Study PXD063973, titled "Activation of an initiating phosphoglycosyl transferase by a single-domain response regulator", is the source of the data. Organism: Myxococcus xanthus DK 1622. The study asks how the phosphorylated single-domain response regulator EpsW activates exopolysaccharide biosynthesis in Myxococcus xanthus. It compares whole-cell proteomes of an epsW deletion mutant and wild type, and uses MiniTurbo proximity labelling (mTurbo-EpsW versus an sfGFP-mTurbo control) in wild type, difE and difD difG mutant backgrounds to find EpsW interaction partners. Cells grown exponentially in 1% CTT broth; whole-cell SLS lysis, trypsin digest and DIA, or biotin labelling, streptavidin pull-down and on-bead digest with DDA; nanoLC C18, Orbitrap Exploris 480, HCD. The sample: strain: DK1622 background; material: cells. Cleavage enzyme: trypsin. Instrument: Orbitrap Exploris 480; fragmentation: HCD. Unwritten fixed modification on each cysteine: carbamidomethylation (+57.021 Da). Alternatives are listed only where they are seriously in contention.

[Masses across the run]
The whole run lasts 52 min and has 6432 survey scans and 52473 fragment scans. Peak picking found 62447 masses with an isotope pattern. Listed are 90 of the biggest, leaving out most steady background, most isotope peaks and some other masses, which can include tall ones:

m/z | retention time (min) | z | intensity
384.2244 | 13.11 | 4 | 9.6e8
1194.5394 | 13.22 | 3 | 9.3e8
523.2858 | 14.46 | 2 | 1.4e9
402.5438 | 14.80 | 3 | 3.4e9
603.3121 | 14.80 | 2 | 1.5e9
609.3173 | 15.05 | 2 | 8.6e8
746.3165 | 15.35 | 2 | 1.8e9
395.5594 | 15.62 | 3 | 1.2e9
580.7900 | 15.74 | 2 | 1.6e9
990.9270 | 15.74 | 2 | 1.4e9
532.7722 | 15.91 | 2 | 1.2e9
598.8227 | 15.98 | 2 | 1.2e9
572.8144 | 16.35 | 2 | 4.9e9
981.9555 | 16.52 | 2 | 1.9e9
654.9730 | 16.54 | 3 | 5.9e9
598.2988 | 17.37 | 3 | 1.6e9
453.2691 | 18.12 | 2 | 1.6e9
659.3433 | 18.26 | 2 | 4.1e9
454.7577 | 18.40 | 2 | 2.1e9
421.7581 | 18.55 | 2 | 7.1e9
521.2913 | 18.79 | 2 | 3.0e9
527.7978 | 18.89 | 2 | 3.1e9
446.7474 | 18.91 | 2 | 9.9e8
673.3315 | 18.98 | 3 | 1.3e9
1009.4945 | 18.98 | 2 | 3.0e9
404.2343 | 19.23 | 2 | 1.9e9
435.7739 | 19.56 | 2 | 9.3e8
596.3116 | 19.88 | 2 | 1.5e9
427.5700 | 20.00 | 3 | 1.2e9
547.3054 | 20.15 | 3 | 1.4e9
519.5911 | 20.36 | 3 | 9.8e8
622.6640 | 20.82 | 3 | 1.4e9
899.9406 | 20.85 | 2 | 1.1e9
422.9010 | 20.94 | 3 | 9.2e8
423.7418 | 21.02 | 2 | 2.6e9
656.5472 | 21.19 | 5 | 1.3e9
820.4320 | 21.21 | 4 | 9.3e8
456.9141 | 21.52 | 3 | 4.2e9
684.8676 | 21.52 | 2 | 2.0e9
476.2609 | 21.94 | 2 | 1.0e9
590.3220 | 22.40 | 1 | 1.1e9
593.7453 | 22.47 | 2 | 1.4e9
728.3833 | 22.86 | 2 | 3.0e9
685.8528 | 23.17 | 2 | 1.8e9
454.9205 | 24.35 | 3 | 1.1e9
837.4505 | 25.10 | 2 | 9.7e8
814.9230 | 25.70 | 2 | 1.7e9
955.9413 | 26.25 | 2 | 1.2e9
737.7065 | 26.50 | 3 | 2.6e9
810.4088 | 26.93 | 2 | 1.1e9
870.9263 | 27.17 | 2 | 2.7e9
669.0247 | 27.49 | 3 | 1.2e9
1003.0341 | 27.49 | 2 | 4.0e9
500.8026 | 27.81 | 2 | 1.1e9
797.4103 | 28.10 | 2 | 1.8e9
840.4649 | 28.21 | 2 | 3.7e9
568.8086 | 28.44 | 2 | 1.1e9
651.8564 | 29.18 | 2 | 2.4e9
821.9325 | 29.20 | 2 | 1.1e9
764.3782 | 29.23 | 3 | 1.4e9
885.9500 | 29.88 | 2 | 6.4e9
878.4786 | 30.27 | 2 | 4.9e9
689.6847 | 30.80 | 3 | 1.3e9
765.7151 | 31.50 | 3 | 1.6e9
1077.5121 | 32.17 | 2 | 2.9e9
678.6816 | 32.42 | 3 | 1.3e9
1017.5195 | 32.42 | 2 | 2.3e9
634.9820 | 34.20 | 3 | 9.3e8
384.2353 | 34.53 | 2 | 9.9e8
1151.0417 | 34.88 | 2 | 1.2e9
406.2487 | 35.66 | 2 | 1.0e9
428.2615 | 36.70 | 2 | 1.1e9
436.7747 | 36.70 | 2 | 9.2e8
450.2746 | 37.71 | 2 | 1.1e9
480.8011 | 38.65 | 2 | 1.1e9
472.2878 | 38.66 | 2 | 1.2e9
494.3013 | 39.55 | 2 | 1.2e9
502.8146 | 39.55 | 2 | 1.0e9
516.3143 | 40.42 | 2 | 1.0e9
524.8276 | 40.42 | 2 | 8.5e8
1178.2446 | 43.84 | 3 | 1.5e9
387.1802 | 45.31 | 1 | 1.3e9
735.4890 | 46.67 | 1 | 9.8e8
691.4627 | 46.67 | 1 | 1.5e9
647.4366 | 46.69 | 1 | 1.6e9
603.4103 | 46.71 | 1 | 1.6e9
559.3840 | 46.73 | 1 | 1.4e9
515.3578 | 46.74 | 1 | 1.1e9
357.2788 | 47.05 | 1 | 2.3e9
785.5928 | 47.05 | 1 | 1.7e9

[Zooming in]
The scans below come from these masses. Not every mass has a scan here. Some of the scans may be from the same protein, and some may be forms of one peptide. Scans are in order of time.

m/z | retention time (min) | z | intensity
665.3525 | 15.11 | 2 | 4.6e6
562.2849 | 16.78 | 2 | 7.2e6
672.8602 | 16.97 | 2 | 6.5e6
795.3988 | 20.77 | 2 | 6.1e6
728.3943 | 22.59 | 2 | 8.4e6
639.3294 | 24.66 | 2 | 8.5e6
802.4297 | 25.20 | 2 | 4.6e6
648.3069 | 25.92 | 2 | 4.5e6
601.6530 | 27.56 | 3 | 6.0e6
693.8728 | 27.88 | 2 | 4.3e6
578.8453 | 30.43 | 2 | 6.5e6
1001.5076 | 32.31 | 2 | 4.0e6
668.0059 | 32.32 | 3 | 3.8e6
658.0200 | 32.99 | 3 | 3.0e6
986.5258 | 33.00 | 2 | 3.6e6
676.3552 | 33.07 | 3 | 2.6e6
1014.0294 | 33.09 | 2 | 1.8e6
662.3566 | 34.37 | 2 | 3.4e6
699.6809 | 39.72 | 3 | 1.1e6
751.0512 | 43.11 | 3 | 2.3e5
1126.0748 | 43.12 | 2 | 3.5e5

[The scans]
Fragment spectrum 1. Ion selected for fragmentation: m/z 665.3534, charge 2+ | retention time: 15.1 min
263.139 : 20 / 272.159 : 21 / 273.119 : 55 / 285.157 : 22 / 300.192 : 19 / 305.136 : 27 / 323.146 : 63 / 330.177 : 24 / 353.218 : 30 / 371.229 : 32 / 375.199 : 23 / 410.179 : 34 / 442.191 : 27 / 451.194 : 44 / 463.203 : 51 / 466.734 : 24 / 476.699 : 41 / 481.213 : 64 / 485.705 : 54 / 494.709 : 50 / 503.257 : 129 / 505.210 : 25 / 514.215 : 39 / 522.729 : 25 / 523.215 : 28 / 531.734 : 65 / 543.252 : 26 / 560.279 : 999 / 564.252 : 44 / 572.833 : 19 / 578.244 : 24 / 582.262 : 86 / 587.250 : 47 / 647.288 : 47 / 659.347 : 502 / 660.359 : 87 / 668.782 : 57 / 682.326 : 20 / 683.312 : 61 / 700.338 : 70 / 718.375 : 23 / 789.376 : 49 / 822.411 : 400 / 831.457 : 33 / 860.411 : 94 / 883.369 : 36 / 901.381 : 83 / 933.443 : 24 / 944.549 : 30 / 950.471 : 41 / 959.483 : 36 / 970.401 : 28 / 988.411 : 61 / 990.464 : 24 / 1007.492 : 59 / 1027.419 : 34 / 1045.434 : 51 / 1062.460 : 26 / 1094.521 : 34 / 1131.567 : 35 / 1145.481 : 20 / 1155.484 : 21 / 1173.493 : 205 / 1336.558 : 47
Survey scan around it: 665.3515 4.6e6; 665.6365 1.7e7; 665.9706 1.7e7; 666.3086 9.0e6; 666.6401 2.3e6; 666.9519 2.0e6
Labelled peaks: no ion series assigned
Candidate: unassigned

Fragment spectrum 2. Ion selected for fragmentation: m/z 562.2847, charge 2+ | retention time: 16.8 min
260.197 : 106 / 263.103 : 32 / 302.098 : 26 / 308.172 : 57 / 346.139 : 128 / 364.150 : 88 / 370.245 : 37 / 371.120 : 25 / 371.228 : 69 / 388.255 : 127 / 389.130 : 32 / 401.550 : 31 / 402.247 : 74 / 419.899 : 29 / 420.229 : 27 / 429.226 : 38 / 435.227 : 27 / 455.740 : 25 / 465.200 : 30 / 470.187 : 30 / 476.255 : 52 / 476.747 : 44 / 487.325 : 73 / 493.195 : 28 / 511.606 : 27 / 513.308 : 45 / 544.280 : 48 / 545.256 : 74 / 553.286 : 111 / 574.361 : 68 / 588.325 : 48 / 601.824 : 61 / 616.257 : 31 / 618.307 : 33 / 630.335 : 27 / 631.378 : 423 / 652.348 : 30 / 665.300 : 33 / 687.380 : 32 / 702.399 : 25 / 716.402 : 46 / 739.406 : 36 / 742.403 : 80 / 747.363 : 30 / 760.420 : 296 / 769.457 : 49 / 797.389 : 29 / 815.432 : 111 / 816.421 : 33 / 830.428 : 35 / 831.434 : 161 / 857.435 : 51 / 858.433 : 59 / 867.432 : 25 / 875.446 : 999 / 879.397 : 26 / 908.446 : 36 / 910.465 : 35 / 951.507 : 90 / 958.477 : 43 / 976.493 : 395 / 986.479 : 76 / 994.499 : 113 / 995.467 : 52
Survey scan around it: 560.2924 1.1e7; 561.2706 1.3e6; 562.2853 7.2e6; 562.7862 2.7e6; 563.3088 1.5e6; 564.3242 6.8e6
Labelled peaks:
* 260.197 = y2+
* 388.255 = y3+
* 487.325 = y4+
* 574.361 = y5+
* 631.378 = y6+
* 760.420 = y7+
* 875.446 = y8+
* 976.493 = y9+
* 364.150 = b3+
* 493.195 = b4+
* 370.245 = y3-H2O+
* 371.228 = y3-NH3+
* 742.403 = y7-H2O+
* 857.435 = y8-H2O+
* 429.226 = y8-H2O++
* 958.477 = y9-H2O+
* 346.139 = b3-H2O+
* 465.200 = a4+
* 302.098 = internal DEG
* 389.130 = internal DEGS
Candidate: FTDEGSVQLK
Confidence: 99%
From: histidine kinase (MXAN_6735, Q1CXM1)

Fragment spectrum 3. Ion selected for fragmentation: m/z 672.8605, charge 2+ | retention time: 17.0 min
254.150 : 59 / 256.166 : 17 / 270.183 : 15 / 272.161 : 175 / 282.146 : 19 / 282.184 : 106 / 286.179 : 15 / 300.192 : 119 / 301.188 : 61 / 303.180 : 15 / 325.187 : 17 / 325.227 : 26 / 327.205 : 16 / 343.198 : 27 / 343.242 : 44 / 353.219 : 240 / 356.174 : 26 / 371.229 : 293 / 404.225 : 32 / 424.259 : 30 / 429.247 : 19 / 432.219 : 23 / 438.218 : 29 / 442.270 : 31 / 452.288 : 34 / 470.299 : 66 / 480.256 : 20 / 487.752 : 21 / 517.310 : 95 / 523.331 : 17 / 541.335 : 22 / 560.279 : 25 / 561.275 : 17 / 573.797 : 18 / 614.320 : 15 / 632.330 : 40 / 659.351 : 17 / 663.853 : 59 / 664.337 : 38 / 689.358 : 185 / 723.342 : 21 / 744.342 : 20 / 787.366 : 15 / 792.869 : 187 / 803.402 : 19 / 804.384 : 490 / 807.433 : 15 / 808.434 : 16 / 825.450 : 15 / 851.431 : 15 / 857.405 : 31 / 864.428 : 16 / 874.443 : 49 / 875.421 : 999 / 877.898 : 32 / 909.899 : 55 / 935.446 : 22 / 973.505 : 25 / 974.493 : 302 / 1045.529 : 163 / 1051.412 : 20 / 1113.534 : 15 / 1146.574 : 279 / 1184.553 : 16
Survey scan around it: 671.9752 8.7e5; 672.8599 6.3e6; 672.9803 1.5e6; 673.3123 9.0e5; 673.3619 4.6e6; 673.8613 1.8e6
Labelled peaks:
* 303.180 = y2+
* 404.225 = y3+
* 517.310 = y4+
* 632.330 = y5+
* 689.358 = y6+
* 804.384 = y7+
* 875.421 = y8+
* 438.218 = y8++
* 974.493 = y9+
* 487.752 = y9++
* 1045.529 = y10+
* 1146.574 = y11+
* 573.797 = y11++
* 300.192 = b3+
* 371.229 = b4+
* 470.299 = b5+
* 541.335 = b6+
* 614.320 = y5-H2O+
* 787.366 = y7-NH3+
* 857.405 = y8-H2O+
* 282.184 = b3-H2O+
* 353.219 = b4-H2O+
* 452.288 = b5-H2O+
* 523.331 = b6-H2O+
* 663.853 = precursor-H2O++
* 254.150 = internal VTA-H2O
* 272.161 = internal VTA
* 325.187 = internal LTQ-H2O
* 343.198 = internal LTQ
Candidate: VVTAVAN[+0.9840]GDLTQR
Confidence: 99%
From: histidine kinase (MXAN_6735, Q1CXM1)

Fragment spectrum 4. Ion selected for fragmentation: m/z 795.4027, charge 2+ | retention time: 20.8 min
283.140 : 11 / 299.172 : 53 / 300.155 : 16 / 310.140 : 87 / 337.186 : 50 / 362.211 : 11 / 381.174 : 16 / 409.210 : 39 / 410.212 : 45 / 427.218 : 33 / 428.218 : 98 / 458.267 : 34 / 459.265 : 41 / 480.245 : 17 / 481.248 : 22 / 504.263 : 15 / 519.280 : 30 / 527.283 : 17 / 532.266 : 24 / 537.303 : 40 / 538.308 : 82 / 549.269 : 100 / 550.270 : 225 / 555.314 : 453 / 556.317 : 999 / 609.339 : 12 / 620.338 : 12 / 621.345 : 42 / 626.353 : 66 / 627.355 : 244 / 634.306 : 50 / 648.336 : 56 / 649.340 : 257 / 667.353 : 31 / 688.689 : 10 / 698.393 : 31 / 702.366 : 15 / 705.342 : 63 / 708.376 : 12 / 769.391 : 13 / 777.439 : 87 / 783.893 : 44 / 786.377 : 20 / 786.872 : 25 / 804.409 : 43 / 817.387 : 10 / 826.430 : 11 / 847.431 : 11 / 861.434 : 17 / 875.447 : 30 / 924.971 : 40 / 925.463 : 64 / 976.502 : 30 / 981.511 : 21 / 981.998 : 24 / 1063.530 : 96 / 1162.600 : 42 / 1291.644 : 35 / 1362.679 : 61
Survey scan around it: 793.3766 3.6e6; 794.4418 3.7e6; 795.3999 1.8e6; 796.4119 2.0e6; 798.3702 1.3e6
Labelled peaks:
* 519.280 = y5+
* 634.306 = y6+
* 705.342 = y7+
* 804.409 = y8+
* 875.447 = y9+
* 976.502 = y10+
* 1063.530 = y11+
* 532.266 = y11++
* 1162.600 = y12+
* 1291.644 = y13+
* 1362.679 = y14+
* 299.172 = b3+
* 428.218 = b4+
* 527.283 = b5+
* 480.245 = y10-NH3++
Candidate: NIAEVSTAVAN[+0.9840]GDLSK
Confidence: 98%
From: histidine kinase (MXAN_6735, Q1CXM1)

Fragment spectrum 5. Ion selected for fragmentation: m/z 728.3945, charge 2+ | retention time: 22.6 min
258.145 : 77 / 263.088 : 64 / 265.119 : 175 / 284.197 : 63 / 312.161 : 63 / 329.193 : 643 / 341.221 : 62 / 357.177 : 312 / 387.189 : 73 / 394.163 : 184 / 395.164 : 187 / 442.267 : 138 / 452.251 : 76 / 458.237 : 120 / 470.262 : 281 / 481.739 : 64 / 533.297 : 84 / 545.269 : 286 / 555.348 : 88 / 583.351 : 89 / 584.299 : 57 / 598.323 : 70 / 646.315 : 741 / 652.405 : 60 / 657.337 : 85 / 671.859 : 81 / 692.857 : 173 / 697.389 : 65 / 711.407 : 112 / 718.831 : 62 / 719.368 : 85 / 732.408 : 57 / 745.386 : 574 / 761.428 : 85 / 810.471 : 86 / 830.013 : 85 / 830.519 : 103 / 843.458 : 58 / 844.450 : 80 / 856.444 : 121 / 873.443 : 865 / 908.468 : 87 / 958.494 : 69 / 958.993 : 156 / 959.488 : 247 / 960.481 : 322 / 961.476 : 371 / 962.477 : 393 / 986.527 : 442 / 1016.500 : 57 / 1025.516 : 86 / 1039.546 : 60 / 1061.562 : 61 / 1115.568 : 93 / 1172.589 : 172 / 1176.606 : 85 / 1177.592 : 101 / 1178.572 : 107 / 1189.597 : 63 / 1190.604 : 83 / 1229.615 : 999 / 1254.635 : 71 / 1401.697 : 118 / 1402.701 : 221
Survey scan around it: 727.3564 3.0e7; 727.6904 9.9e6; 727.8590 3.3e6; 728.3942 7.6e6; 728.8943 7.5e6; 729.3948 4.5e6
Labelled peaks:
* 329.193 = y3+
* 458.237 = y4+
* 545.269 = y5+
* 646.315 = y6+
* 745.386 = y7+
* 873.443 = y8+
* 986.527 = y9+
* 1115.568 = y10+
* 1172.589 = y11+
* 1229.615 = y12+
* 671.859 = y13++
* 284.197 = b3+
* 341.221 = b4+
* 470.262 = b5+
* 583.351 = b6+
* 711.407 = b7+
* 810.471 = b8+
* 312.161 = y3-NH3+
* 452.251 = b5-H2O+
* 442.267 = a5+
* 555.348 = a6+
* 357.177 = internal LGGE
Candidate: LLGGEIQVTSEPGR
Confidence: 99%
From: histidine kinase (MXAN_6735, Q1CXM1)

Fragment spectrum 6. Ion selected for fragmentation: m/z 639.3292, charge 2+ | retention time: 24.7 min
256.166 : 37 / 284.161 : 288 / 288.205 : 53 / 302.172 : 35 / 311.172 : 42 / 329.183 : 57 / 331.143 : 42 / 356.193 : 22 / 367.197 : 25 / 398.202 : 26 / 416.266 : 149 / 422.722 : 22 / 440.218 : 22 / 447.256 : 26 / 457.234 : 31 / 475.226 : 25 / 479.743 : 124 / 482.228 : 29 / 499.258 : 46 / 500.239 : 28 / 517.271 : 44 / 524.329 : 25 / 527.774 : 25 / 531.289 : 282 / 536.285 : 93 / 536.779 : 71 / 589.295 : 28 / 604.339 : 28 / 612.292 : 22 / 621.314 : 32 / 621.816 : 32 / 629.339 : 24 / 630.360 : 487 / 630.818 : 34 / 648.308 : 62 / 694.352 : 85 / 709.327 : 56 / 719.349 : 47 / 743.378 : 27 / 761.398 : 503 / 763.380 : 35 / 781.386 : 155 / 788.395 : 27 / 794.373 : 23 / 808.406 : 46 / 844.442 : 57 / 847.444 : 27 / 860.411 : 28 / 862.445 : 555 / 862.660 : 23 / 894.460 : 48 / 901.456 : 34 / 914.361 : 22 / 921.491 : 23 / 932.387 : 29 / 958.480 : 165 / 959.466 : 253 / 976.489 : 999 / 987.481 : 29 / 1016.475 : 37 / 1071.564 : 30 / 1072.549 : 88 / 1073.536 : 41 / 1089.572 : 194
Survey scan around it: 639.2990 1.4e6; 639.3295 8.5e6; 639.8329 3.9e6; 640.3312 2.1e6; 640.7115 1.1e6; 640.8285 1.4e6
Labelled peaks:
* 288.205 = y2+
* 416.266 = y3+
* 531.289 = y4+
* 630.360 = y5+
* 761.398 = y6+
* 862.445 = y7+
* 976.489 = y8+
* 1089.572 = y9+
* 302.172 = b3+
* 517.271 = b5+
* 648.308 = b6+
* 743.378 = y6-H2O+
* 844.442 = y7-H2O+
* 422.722 = y7-H2O++
* 958.480 = y8-H2O+
* 959.466 = y8-NH3+
* 479.743 = y8-H2O++
* 1071.564 = y9-H2O+
* 1072.549 = y9-NH3+
* 536.285 = y9-H2O++
* 536.779 = y9-NH3++
* 284.161 = b3-H2O+
* 398.202 = b4-H2O+
* 499.258 = b5-H2O+
* 500.239 = b5-NH3+
* 630.818 = precursor-NH3++
* 311.172 = internal TIN-H2O
* 329.183 = internal TIN
Candidate: STINTMVDQLR
Confidence: 99%
From: histidine kinase (MXAN_6735, Q1CXM1)

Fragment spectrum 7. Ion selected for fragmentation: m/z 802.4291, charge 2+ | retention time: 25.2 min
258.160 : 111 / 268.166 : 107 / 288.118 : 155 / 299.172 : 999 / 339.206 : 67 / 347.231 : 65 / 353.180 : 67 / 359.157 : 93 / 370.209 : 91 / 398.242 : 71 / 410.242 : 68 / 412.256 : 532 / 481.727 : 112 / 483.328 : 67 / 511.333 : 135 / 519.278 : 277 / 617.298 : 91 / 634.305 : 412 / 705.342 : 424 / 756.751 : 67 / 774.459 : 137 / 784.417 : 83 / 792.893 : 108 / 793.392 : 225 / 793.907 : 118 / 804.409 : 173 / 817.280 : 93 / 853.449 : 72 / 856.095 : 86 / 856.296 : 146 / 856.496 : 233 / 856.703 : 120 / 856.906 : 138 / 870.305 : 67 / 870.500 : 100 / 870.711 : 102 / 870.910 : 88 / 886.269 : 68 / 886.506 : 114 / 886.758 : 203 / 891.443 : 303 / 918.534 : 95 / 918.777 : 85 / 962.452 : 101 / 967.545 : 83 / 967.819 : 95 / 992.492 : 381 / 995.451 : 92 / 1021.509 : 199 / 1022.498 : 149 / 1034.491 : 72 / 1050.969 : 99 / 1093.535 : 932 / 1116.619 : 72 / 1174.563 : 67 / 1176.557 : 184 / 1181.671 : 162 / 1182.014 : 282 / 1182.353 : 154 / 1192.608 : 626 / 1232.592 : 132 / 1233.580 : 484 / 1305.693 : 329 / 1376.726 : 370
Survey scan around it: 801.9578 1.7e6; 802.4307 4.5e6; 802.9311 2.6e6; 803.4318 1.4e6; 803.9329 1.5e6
Labelled peaks:
* 347.231 = y3+
* 519.278 = y5+
* 634.305 = y6+
* 705.342 = y7+
* 804.409 = y8+
* 891.443 = y9+
* 992.492 = y10+
* 1093.535 = y11+
* 1192.608 = y12+
* 1305.693 = y13+
* 1376.726 = y14+
* 299.172 = b3+
* 412.256 = b4+
Candidate: NIALVTTSVAN[+0.9840]GDLSK
Confidence: 99%
From: histidine kinase (MXAN_6735, Q1CXM1)

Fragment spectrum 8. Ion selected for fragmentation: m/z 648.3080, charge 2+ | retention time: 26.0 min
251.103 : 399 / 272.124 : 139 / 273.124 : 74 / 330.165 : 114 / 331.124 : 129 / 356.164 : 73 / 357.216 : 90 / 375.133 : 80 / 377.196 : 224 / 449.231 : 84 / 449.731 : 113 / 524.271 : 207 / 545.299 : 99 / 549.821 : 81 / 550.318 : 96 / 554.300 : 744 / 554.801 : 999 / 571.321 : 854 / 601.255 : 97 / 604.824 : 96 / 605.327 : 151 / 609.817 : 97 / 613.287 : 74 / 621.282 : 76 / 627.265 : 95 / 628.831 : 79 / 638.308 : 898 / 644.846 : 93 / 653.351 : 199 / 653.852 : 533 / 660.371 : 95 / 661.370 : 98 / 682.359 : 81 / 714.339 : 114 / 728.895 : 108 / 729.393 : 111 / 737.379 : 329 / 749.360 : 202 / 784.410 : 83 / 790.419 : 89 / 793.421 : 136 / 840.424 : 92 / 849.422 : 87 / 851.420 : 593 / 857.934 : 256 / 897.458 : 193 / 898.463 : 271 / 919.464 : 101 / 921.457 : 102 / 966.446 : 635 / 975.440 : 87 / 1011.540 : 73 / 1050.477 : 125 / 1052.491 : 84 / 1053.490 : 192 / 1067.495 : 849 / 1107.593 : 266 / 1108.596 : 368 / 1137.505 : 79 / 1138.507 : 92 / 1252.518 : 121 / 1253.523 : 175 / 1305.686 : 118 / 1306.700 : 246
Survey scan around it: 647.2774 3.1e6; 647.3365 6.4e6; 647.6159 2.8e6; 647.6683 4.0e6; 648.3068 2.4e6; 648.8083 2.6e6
Labelled peaks:
* 377.196 = y3+
* 524.271 = y4+
* 638.308 = y5+
* 737.379 = y6+
* 851.420 = y7+
* 966.446 = y8+
* 1067.495 = y9+
* 330.165 = b3+
* 621.282 = y5-NH3+
* 331.124 = internal TDN
Candidate: DLTDNVNFMAR
Confidence: 99%
From: histidine kinase (MXAN_6735, Q1CXM1)

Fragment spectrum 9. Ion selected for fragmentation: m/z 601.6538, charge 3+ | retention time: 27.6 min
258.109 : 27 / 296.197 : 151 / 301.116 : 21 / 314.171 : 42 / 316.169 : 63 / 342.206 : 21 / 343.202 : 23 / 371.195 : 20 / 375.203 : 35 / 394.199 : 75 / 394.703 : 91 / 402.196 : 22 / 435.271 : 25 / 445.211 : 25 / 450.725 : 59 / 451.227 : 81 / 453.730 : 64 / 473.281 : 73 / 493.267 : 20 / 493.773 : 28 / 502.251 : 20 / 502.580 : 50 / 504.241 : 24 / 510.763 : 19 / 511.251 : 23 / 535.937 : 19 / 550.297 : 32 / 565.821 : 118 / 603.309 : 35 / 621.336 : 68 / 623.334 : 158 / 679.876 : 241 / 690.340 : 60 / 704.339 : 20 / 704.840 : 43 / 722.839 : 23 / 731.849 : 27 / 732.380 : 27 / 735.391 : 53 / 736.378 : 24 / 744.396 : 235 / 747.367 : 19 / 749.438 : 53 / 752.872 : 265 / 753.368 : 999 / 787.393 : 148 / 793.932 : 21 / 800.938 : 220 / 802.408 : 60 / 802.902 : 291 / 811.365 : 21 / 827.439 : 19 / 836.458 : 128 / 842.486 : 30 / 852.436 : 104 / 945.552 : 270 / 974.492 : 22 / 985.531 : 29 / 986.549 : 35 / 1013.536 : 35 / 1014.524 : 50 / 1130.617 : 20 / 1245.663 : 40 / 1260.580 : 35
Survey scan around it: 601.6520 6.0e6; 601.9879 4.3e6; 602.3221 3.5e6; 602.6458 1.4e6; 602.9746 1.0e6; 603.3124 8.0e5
Labelled peaks:
* 435.271 = y3+
* 621.336 = y5+
* 749.438 = y6+
* 945.552 = y8+
* 473.281 = y8++
* 565.821 = y10++
* 1245.663 = y11+
* 623.334 = y11++
* 679.876 = y12++
* 744.396 = y13++
* 800.938 = y14++
* 836.458 = y15++
* 316.169 = b3+
* 445.211 = b4+
* 735.391 = y13-H2O++
* 301.116 = internal DGQ
* 314.171 = internal ALE
Candidate: MALEIDGQPVKGEFLR
Confidence: 99%
From: histidine kinase (MXAN_6735, Q1CXM1)

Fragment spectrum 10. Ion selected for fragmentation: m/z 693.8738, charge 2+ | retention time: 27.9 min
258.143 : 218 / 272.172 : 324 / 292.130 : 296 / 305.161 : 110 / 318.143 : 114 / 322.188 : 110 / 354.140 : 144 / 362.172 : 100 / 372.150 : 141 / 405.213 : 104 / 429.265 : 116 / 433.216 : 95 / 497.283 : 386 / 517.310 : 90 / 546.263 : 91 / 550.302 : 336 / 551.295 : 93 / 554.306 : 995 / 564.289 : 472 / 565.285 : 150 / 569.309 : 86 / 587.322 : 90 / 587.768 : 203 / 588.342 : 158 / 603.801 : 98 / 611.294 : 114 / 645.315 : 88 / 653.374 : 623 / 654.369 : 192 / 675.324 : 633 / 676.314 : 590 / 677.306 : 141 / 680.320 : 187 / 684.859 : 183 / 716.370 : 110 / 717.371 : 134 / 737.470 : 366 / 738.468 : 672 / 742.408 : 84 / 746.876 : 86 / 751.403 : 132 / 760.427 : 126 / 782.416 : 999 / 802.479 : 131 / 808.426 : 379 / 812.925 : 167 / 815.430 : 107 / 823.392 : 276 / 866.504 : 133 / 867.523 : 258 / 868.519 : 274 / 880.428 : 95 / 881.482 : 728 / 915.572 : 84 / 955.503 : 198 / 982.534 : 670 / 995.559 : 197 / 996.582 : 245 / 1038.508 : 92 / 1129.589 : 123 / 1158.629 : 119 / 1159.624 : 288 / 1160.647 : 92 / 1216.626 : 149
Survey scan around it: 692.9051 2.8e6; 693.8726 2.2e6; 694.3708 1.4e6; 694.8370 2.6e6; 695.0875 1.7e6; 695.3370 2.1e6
Labelled peaks:
* 272.172 = y2+
* 497.283 = y5+
* 554.306 = y6+
* 653.374 = y7+
* 782.416 = y8+
* 881.482 = y9+
* 982.534 = y10+
* 1129.589 = y11+
* 1216.626 = y12+
* 258.143 = b3+
* 405.213 = b4+
* 587.322 = b6-H2O+
* 716.370 = b7-H2O+
* 815.430 = b8-H2O+
* 684.859 = precursor-H2O++
Candidate: GLSFTVEVGPGAPR
Confidence: 99%
From: histidine kinase (MXAN_6735, Q1CXM1)

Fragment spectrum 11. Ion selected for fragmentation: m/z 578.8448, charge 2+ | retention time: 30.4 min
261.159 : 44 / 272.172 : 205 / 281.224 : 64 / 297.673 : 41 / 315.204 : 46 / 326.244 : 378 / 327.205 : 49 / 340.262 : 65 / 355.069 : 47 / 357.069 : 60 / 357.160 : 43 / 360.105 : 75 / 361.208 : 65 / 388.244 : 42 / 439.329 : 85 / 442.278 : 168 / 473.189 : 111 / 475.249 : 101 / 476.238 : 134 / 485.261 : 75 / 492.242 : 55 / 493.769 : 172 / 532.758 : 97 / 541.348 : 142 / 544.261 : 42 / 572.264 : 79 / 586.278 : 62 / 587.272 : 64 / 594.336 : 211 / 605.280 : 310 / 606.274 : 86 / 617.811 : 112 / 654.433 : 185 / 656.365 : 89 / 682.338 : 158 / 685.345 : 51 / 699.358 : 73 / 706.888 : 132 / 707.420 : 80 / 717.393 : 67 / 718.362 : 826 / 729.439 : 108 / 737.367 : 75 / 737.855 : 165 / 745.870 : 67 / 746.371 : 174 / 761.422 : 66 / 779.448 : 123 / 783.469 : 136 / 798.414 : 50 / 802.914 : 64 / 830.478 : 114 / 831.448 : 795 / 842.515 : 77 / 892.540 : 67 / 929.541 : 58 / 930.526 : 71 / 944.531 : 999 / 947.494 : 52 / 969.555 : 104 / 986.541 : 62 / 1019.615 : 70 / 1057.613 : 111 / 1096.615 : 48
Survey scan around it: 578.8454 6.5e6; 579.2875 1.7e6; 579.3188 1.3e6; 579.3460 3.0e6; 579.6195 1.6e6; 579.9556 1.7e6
Labelled peaks:
* 361.208 = y3+
* 476.238 = y4+
* 605.280 = y5+
* 718.362 = y6+
* 831.448 = y7+
* 944.531 = y8+
* 1057.613 = y9+
* 326.244 = b3+
* 439.329 = b4+
* 587.272 = y5-H2O+
* 340.262 = internal LLL
* 360.105 = internal EDD
* 473.189 = internal IEDD
Candidate: VLLLIEDDVK
Confidence: 99%
From: histidine kinase (MXAN_6735, Q1CXM1)

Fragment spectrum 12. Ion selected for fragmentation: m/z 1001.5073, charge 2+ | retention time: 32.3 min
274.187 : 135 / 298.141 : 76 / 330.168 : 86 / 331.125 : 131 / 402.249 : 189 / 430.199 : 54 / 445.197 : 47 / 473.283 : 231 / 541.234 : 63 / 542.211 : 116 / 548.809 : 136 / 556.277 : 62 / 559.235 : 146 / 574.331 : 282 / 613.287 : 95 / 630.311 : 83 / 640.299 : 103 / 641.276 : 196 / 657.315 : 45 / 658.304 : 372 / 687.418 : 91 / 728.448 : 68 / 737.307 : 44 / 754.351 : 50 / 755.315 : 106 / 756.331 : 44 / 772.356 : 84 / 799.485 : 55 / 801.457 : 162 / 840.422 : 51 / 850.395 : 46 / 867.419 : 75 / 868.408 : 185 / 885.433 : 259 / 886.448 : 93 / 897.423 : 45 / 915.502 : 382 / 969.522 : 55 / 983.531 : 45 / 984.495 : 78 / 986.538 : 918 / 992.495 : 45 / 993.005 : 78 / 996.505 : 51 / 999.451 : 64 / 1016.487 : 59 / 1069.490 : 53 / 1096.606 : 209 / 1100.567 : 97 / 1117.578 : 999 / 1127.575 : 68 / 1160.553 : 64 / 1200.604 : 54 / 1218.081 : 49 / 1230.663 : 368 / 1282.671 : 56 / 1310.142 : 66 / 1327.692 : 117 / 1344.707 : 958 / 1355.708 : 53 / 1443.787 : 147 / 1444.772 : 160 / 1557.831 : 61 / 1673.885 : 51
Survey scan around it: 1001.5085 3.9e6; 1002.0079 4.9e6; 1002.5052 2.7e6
Labelled peaks:
* 274.187 = y2+
* 402.249 = y3+
* 473.283 = y4+
* 574.331 = y5+
* 687.418 = y6+
* 801.457 = y7+
* 915.502 = y8+
* 986.538 = y9+
* 1117.578 = y10+
* 1230.663 = y11+
* 1344.707 = y12+
* 1443.787 = y13+
* 1557.831 = y14+
* 330.168 = b3+
* 445.197 = b4+
* 559.235 = b5+
* 658.304 = b6+
* 772.356 = b7+
* 885.433 = b8+
* 1016.487 = b9+
* 969.522 = y9-NH3+
* 1100.567 = y10-NH3+
* 1327.692 = y12-NH3+
* 541.234 = b5-H2O+
* 542.211 = b5-NH3+
* 640.299 = b6-H2O+
* 641.276 = b6-NH3+
* 754.351 = b7-H2O+
* 755.315 = b7-NH3+
* 867.419 = b8-H2O+
* 868.408 = b8-NH3+
* 999.451 = b9-NH3+
* 1069.490 = b10-H2O+
* 630.311 = a6+
* 992.495 = precursor-H2O++
* 993.005 = precursor-NH3++
* 331.125 = internal TDN
Candidate: DLTDNVNLMANNLTAQVR
Confidence: 99%
From: histidine kinase (MXAN_6735, Q1CXM1)

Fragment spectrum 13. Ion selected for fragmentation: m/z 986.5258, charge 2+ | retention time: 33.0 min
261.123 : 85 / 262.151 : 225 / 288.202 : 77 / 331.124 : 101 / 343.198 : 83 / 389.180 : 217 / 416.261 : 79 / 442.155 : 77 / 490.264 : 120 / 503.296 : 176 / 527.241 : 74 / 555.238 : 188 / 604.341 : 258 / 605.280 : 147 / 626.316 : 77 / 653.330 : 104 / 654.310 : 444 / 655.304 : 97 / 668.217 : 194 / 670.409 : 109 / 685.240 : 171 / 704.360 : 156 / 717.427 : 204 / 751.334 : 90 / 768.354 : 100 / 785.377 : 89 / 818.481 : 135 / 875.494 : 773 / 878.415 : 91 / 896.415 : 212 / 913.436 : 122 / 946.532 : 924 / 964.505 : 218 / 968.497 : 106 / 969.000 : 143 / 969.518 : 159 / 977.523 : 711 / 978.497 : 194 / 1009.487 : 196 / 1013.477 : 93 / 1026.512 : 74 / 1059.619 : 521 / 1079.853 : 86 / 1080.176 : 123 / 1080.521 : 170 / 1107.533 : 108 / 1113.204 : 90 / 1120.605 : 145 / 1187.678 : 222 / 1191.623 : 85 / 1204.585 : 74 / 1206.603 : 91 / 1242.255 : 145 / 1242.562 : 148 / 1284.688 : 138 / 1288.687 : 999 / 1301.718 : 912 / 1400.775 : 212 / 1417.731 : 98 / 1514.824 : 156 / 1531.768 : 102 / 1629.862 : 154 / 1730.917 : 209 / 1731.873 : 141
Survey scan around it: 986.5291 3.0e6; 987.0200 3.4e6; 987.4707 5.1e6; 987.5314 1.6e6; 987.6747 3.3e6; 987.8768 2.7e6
Labelled peaks:
* 288.202 = y2+
* 416.261 = y3+
* 503.296 = y4+
* 604.341 = y5+
* 717.427 = y6+
* 818.481 = y7+
* 875.494 = y8+
* 946.532 = y9+
* 1059.619 = y10+
* 1187.678 = y11+
* 1301.718 = y12+
* 1400.775 = y13+
* 1514.824 = y14+
* 1629.862 = y15+
* 1730.917 = y16+
* 343.198 = b3+
* 785.377 = b7+
* 913.436 = b8+
* 1026.512 = b9+
* 1284.688 = y12-NH3+
* 555.238 = b5-NH3+
* 653.330 = b6-H2O+
* 654.310 = b6-NH3+
* 768.354 = b7-NH3+
* 896.415 = b8-NH3+
* 1009.487 = b9-NH3+
* 1080.521 = b10-NH3+
* 977.523 = precursor-H2O++
* 331.124 = internal TDN
Candidate: QLTDNVNQLAGTLTSQLR
Confidence: 99%
From: histidine kinase (MXAN_6735, Q1CXM1)
Apparently also in the isolation window: GPGDDNEPAGVFIVDLDSR, 2+, precursor 986.96. Ions: y2+ 262.151, b5+ 442.155, y4+ 490.264, b7+ 685.240, y6+ 704.360, y8+ 964.505, y10+ 1120.605, y12+ 1288.687, y13+ 1417.731, y14+ 1531.768

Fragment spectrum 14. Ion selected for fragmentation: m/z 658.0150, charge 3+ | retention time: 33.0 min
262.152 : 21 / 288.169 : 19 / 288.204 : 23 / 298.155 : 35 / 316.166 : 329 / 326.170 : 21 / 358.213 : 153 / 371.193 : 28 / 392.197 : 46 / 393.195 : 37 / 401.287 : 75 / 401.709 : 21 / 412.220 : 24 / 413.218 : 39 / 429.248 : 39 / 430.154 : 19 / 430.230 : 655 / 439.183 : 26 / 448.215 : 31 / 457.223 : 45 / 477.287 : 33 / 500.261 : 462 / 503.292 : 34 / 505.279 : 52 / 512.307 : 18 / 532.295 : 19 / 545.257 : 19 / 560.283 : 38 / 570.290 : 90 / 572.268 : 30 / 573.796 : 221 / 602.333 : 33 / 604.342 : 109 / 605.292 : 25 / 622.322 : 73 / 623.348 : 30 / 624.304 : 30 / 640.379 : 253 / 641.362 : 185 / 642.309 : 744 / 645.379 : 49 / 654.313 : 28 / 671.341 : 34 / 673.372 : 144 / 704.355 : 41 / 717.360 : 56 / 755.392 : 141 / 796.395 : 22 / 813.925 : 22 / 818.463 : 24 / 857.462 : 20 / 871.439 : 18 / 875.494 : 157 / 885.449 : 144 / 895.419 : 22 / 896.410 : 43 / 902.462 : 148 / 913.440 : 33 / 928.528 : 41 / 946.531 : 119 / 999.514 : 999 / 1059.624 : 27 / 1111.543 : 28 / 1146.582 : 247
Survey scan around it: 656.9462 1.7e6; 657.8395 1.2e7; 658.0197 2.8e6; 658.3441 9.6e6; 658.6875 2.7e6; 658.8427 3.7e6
The same neutral mass as scan 13, in a different charge state and at about the same time. Recurring here: that scan's b8+, y2+, y4+, y5+, y8+, y9+ and y10+.
Labelled peaks:
* 288.204 = y2+
* 503.292 = y4+
* 604.342 = y5+
* 875.494 = y8+
* 946.531 = y9+
* 1059.624 = y10+
* 572.268 = b5+
* 671.341 = b6+
* 913.440 = b8+
* 429.248 = y8-H2O++
* 928.528 = y9-H2O+
* 326.170 = b3-NH3+
* 654.313 = b6-NH3+
* 895.419 = b8-H2O+
* 896.410 = b8-NH3+
Candidate: QLTDNVNQLAGTLTSQLR
Confidence: 90%
From: histidine kinase (MXAN_6735, Q1CXM1)
Apparently also in the isolation window: APFPFIPDPEGK, 2+, precursor 657.84. Ions: b3+ 316.166, b4+ 413.218, y4+ 430.230, y5+ 545.257, b5+ 560.283, y6+ 642.309, b6+ 673.372, y7+ 755.392, b8+ 885.449, y8+ 902.462, y9+ 999.514, b10+ 1111.543, y10+ 1146.582

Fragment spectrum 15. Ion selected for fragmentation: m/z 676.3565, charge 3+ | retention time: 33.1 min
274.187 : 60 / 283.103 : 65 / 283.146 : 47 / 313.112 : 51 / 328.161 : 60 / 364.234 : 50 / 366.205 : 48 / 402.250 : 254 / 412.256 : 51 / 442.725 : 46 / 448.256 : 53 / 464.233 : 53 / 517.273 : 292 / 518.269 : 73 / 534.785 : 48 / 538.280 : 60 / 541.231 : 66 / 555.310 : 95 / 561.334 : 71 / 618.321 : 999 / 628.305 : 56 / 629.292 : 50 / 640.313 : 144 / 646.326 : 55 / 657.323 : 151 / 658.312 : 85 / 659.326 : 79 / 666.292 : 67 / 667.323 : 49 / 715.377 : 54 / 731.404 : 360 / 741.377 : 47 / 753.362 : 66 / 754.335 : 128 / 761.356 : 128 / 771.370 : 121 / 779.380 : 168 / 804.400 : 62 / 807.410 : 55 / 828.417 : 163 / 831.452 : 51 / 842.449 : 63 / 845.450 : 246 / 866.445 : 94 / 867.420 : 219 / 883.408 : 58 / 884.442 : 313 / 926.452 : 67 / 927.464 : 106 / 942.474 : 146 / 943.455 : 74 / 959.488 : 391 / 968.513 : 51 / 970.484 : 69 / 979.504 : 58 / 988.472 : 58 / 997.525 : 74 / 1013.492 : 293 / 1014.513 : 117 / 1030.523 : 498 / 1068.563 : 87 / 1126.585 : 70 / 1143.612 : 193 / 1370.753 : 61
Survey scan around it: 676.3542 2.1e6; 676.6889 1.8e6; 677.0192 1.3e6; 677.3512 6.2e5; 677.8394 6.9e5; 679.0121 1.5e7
Labelled peaks:
* 274.187 = y2+
* 402.250 = y3+
* 517.273 = y4+
* 618.321 = y5+
* 731.404 = y6+
* 366.205 = y6++
* 845.450 = y7+
* 959.488 = y8+
* 1030.523 = y9+
* 1143.612 = y10+
* 1370.753 = y12+
* 657.323 = b6+
* 771.370 = b7+
* 884.442 = b8+
* 997.525 = b9+
* 1068.563 = b10+
* 828.417 = y7-NH3+
* 942.474 = y8-NH3+
* 1013.492 = y9-NH3+
* 1126.585 = y10-NH3+
* 541.231 = b5-NH3+
* 753.362 = b7-H2O+
* 754.335 = b7-NH3+
* 866.445 = b8-H2O+
* 867.420 = b8-NH3+
* 979.504 = b9-H2O+
* 328.161 = internal NNV
* 412.256 = internal NLLA
Candidate: DLTNNVNLLANNLTDQVR
Confidence: 99%
From: histidine kinase (MXAN_6735, Q1CXM1)

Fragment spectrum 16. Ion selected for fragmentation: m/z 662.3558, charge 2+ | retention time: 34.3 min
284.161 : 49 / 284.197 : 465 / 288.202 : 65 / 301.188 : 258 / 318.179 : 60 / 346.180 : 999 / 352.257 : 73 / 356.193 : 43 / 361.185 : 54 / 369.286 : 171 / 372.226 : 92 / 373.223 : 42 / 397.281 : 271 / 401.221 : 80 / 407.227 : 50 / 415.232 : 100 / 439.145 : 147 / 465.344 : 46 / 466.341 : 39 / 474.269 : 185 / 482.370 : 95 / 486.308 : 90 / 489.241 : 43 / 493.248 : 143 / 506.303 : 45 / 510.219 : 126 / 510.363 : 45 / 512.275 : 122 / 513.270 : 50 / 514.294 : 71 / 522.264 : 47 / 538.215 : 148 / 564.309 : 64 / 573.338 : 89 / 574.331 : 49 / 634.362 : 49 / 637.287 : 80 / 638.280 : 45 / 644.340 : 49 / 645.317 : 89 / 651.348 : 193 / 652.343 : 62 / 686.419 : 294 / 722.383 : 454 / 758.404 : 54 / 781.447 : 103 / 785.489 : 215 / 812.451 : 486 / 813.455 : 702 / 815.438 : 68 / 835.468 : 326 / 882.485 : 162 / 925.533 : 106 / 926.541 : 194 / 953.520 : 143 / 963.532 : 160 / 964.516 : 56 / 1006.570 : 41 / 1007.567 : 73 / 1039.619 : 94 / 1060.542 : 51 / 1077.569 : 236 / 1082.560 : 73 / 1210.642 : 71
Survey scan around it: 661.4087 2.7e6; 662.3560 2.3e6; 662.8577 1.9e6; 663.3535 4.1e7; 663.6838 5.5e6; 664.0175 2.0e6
Labelled peaks:
* 564.309 = y4+
* 651.348 = y5+
* 722.383 = y6+
* 835.468 = y7+
* 963.532 = y8+
* 1077.569 = y9+
* 361.185 = b3+
* 489.241 = b4+
* 1060.542 = y9-NH3+
Candidate: VFNQLASFLER
Confidence: 99%
From: histidine kinase (MXAN_6735, Q1CXM1)
Apparently also in the isolation window: LGLLLPETLAPGK, 2+, precursor 661.41. Ions: b3+ 284.197, y3+ 301.188, y4+ 372.226, b4+ 397.281, b5+ 510.363, y8+ 812.451, y9+ 925.533

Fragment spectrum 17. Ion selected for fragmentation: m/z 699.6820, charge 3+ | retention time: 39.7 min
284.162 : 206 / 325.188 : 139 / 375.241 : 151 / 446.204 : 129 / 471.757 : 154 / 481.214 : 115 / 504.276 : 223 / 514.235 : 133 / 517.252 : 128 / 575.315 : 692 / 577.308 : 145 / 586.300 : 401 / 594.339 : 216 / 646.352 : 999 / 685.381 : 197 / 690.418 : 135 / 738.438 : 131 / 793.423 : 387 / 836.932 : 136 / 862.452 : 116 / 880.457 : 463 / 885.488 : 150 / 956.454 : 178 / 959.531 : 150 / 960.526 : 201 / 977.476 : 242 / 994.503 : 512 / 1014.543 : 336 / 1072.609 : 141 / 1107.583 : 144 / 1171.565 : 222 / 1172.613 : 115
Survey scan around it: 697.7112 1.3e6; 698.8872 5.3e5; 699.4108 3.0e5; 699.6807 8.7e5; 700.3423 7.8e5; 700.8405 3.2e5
Labelled peaks:
* 375.241 = y3+
* 504.276 = y4+
* 575.315 = y5+
* 646.352 = y6+
* 793.423 = y7+
* 880.457 = y8+
* 994.503 = y9+
* 1107.583 = y10+
* 517.252 = b5+
* 862.452 = y8-H2O+
* 977.476 = y9-NH3+
* 284.162 = b3-H2O+
Candidate: STINTMVDQLNSFAAEVTR
Confidence: 99%
From: histidine kinase (MXAN_6735, Q1CXM1)

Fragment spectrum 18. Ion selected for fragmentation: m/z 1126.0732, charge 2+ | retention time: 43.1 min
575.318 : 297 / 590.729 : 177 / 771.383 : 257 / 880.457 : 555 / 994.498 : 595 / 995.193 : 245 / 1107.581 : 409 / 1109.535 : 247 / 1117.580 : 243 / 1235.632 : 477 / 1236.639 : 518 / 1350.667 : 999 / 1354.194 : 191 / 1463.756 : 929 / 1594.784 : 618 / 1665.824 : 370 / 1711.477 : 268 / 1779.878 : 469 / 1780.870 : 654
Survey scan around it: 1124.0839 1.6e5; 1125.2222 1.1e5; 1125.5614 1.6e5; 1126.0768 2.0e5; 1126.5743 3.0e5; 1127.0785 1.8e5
Labelled peaks:
* 575.318 = y5+
* 880.457 = y8+
* 994.498 = y9+
* 1107.581 = y10+
* 1235.632 = y11+
* 1350.667 = y12+
* 1463.756 = y13+
* 1594.784 = y14+
* 1665.824 = y15+
* 1779.878 = y16+
* 771.383 = b8-NH3+
* 1117.580 = precursor-NH3++
* 1236.639 = y11+ isotope
* 1780.870 = y16+ isotope
Candidate: IGTTVNAMLDQLNSFAAEVTR
Confidence: 99%
From: histidine kinase (MXAN_6735, Q1CXM1)

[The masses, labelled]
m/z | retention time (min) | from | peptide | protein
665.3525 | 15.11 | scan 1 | no label | -
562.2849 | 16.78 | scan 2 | FTDEGSVQLK | histidine kinase (Q1CXM1)
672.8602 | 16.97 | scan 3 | VVTAVAN[+0.9840]GDLTQR | histidine kinase (Q1CXM1)
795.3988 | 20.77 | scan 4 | NIAEVSTAVAN[+0.9840]GDLSK | histidine kinase (Q1CXM1)
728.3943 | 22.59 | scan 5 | LLGGEIQVTSEPGR | histidine kinase (Q1CXM1)
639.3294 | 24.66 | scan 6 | STINTMVDQLR | histidine kinase (Q1CXM1)
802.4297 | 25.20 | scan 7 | NIALVTTSVAN[+0.9840]GDLSK | histidine kinase (Q1CXM1)
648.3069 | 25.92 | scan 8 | DLTDNVNFMAR | histidine kinase (Q1CXM1)
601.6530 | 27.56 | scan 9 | MALEIDGQPVKGEFLR | histidine kinase (Q1CXM1)
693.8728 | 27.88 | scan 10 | GLSFTVEVGPGAPR | histidine kinase (Q1CXM1)
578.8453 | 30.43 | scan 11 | VLLLIEDDVK | histidine kinase (Q1CXM1)
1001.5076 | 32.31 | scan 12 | DLTDNVNLMANNLTAQVR | histidine kinase (Q1CXM1)
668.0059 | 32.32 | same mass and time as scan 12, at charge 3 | DLTDNVNLMANNLTAQVR | histidine kinase (Q1CXM1)
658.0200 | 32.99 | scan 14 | QLTDNVNQLAGTLTSQLR | histidine kinase (Q1CXM1)
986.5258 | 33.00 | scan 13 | QLTDNVNQLAGTLTSQLR | histidine kinase (Q1CXM1)
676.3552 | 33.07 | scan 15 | DLTNNVNLLANNLTDQVR | histidine kinase (Q1CXM1)
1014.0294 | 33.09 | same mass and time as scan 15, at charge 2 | DLTNNVNLLANNLTDQVR | histidine kinase (Q1CXM1)
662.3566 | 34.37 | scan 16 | VFNQLASFLER | histidine kinase (Q1CXM1)
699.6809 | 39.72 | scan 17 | STINTMVDQLNSFAAEVTR | histidine kinase (Q1CXM1)
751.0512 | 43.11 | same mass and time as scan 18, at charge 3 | IGTTVNAMLDQLNSFAAEVTR | histidine kinase (Q1CXM1)
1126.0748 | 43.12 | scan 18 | IGTTVNAMLDQLNSFAAEVTR | histidine kinase (Q1CXM1)

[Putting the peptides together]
- Scans 2, 3, 4, 5, 6, 7, 8, 9, 10, 11, 12, 13, 14, 15, 16, 17 and 18: 16 peptides of histidine kinase (MXAN_6735, Q1CXM1). These scans cover residues 207-243, 269-302, 563-578, 659-671, 729-746, 777-795, 961-971, 1281-1291, 1465-1482, 1871-1884, 1907-1916, 1988-2001, 2090-2099 and 2197-2207 of its 2478 residues.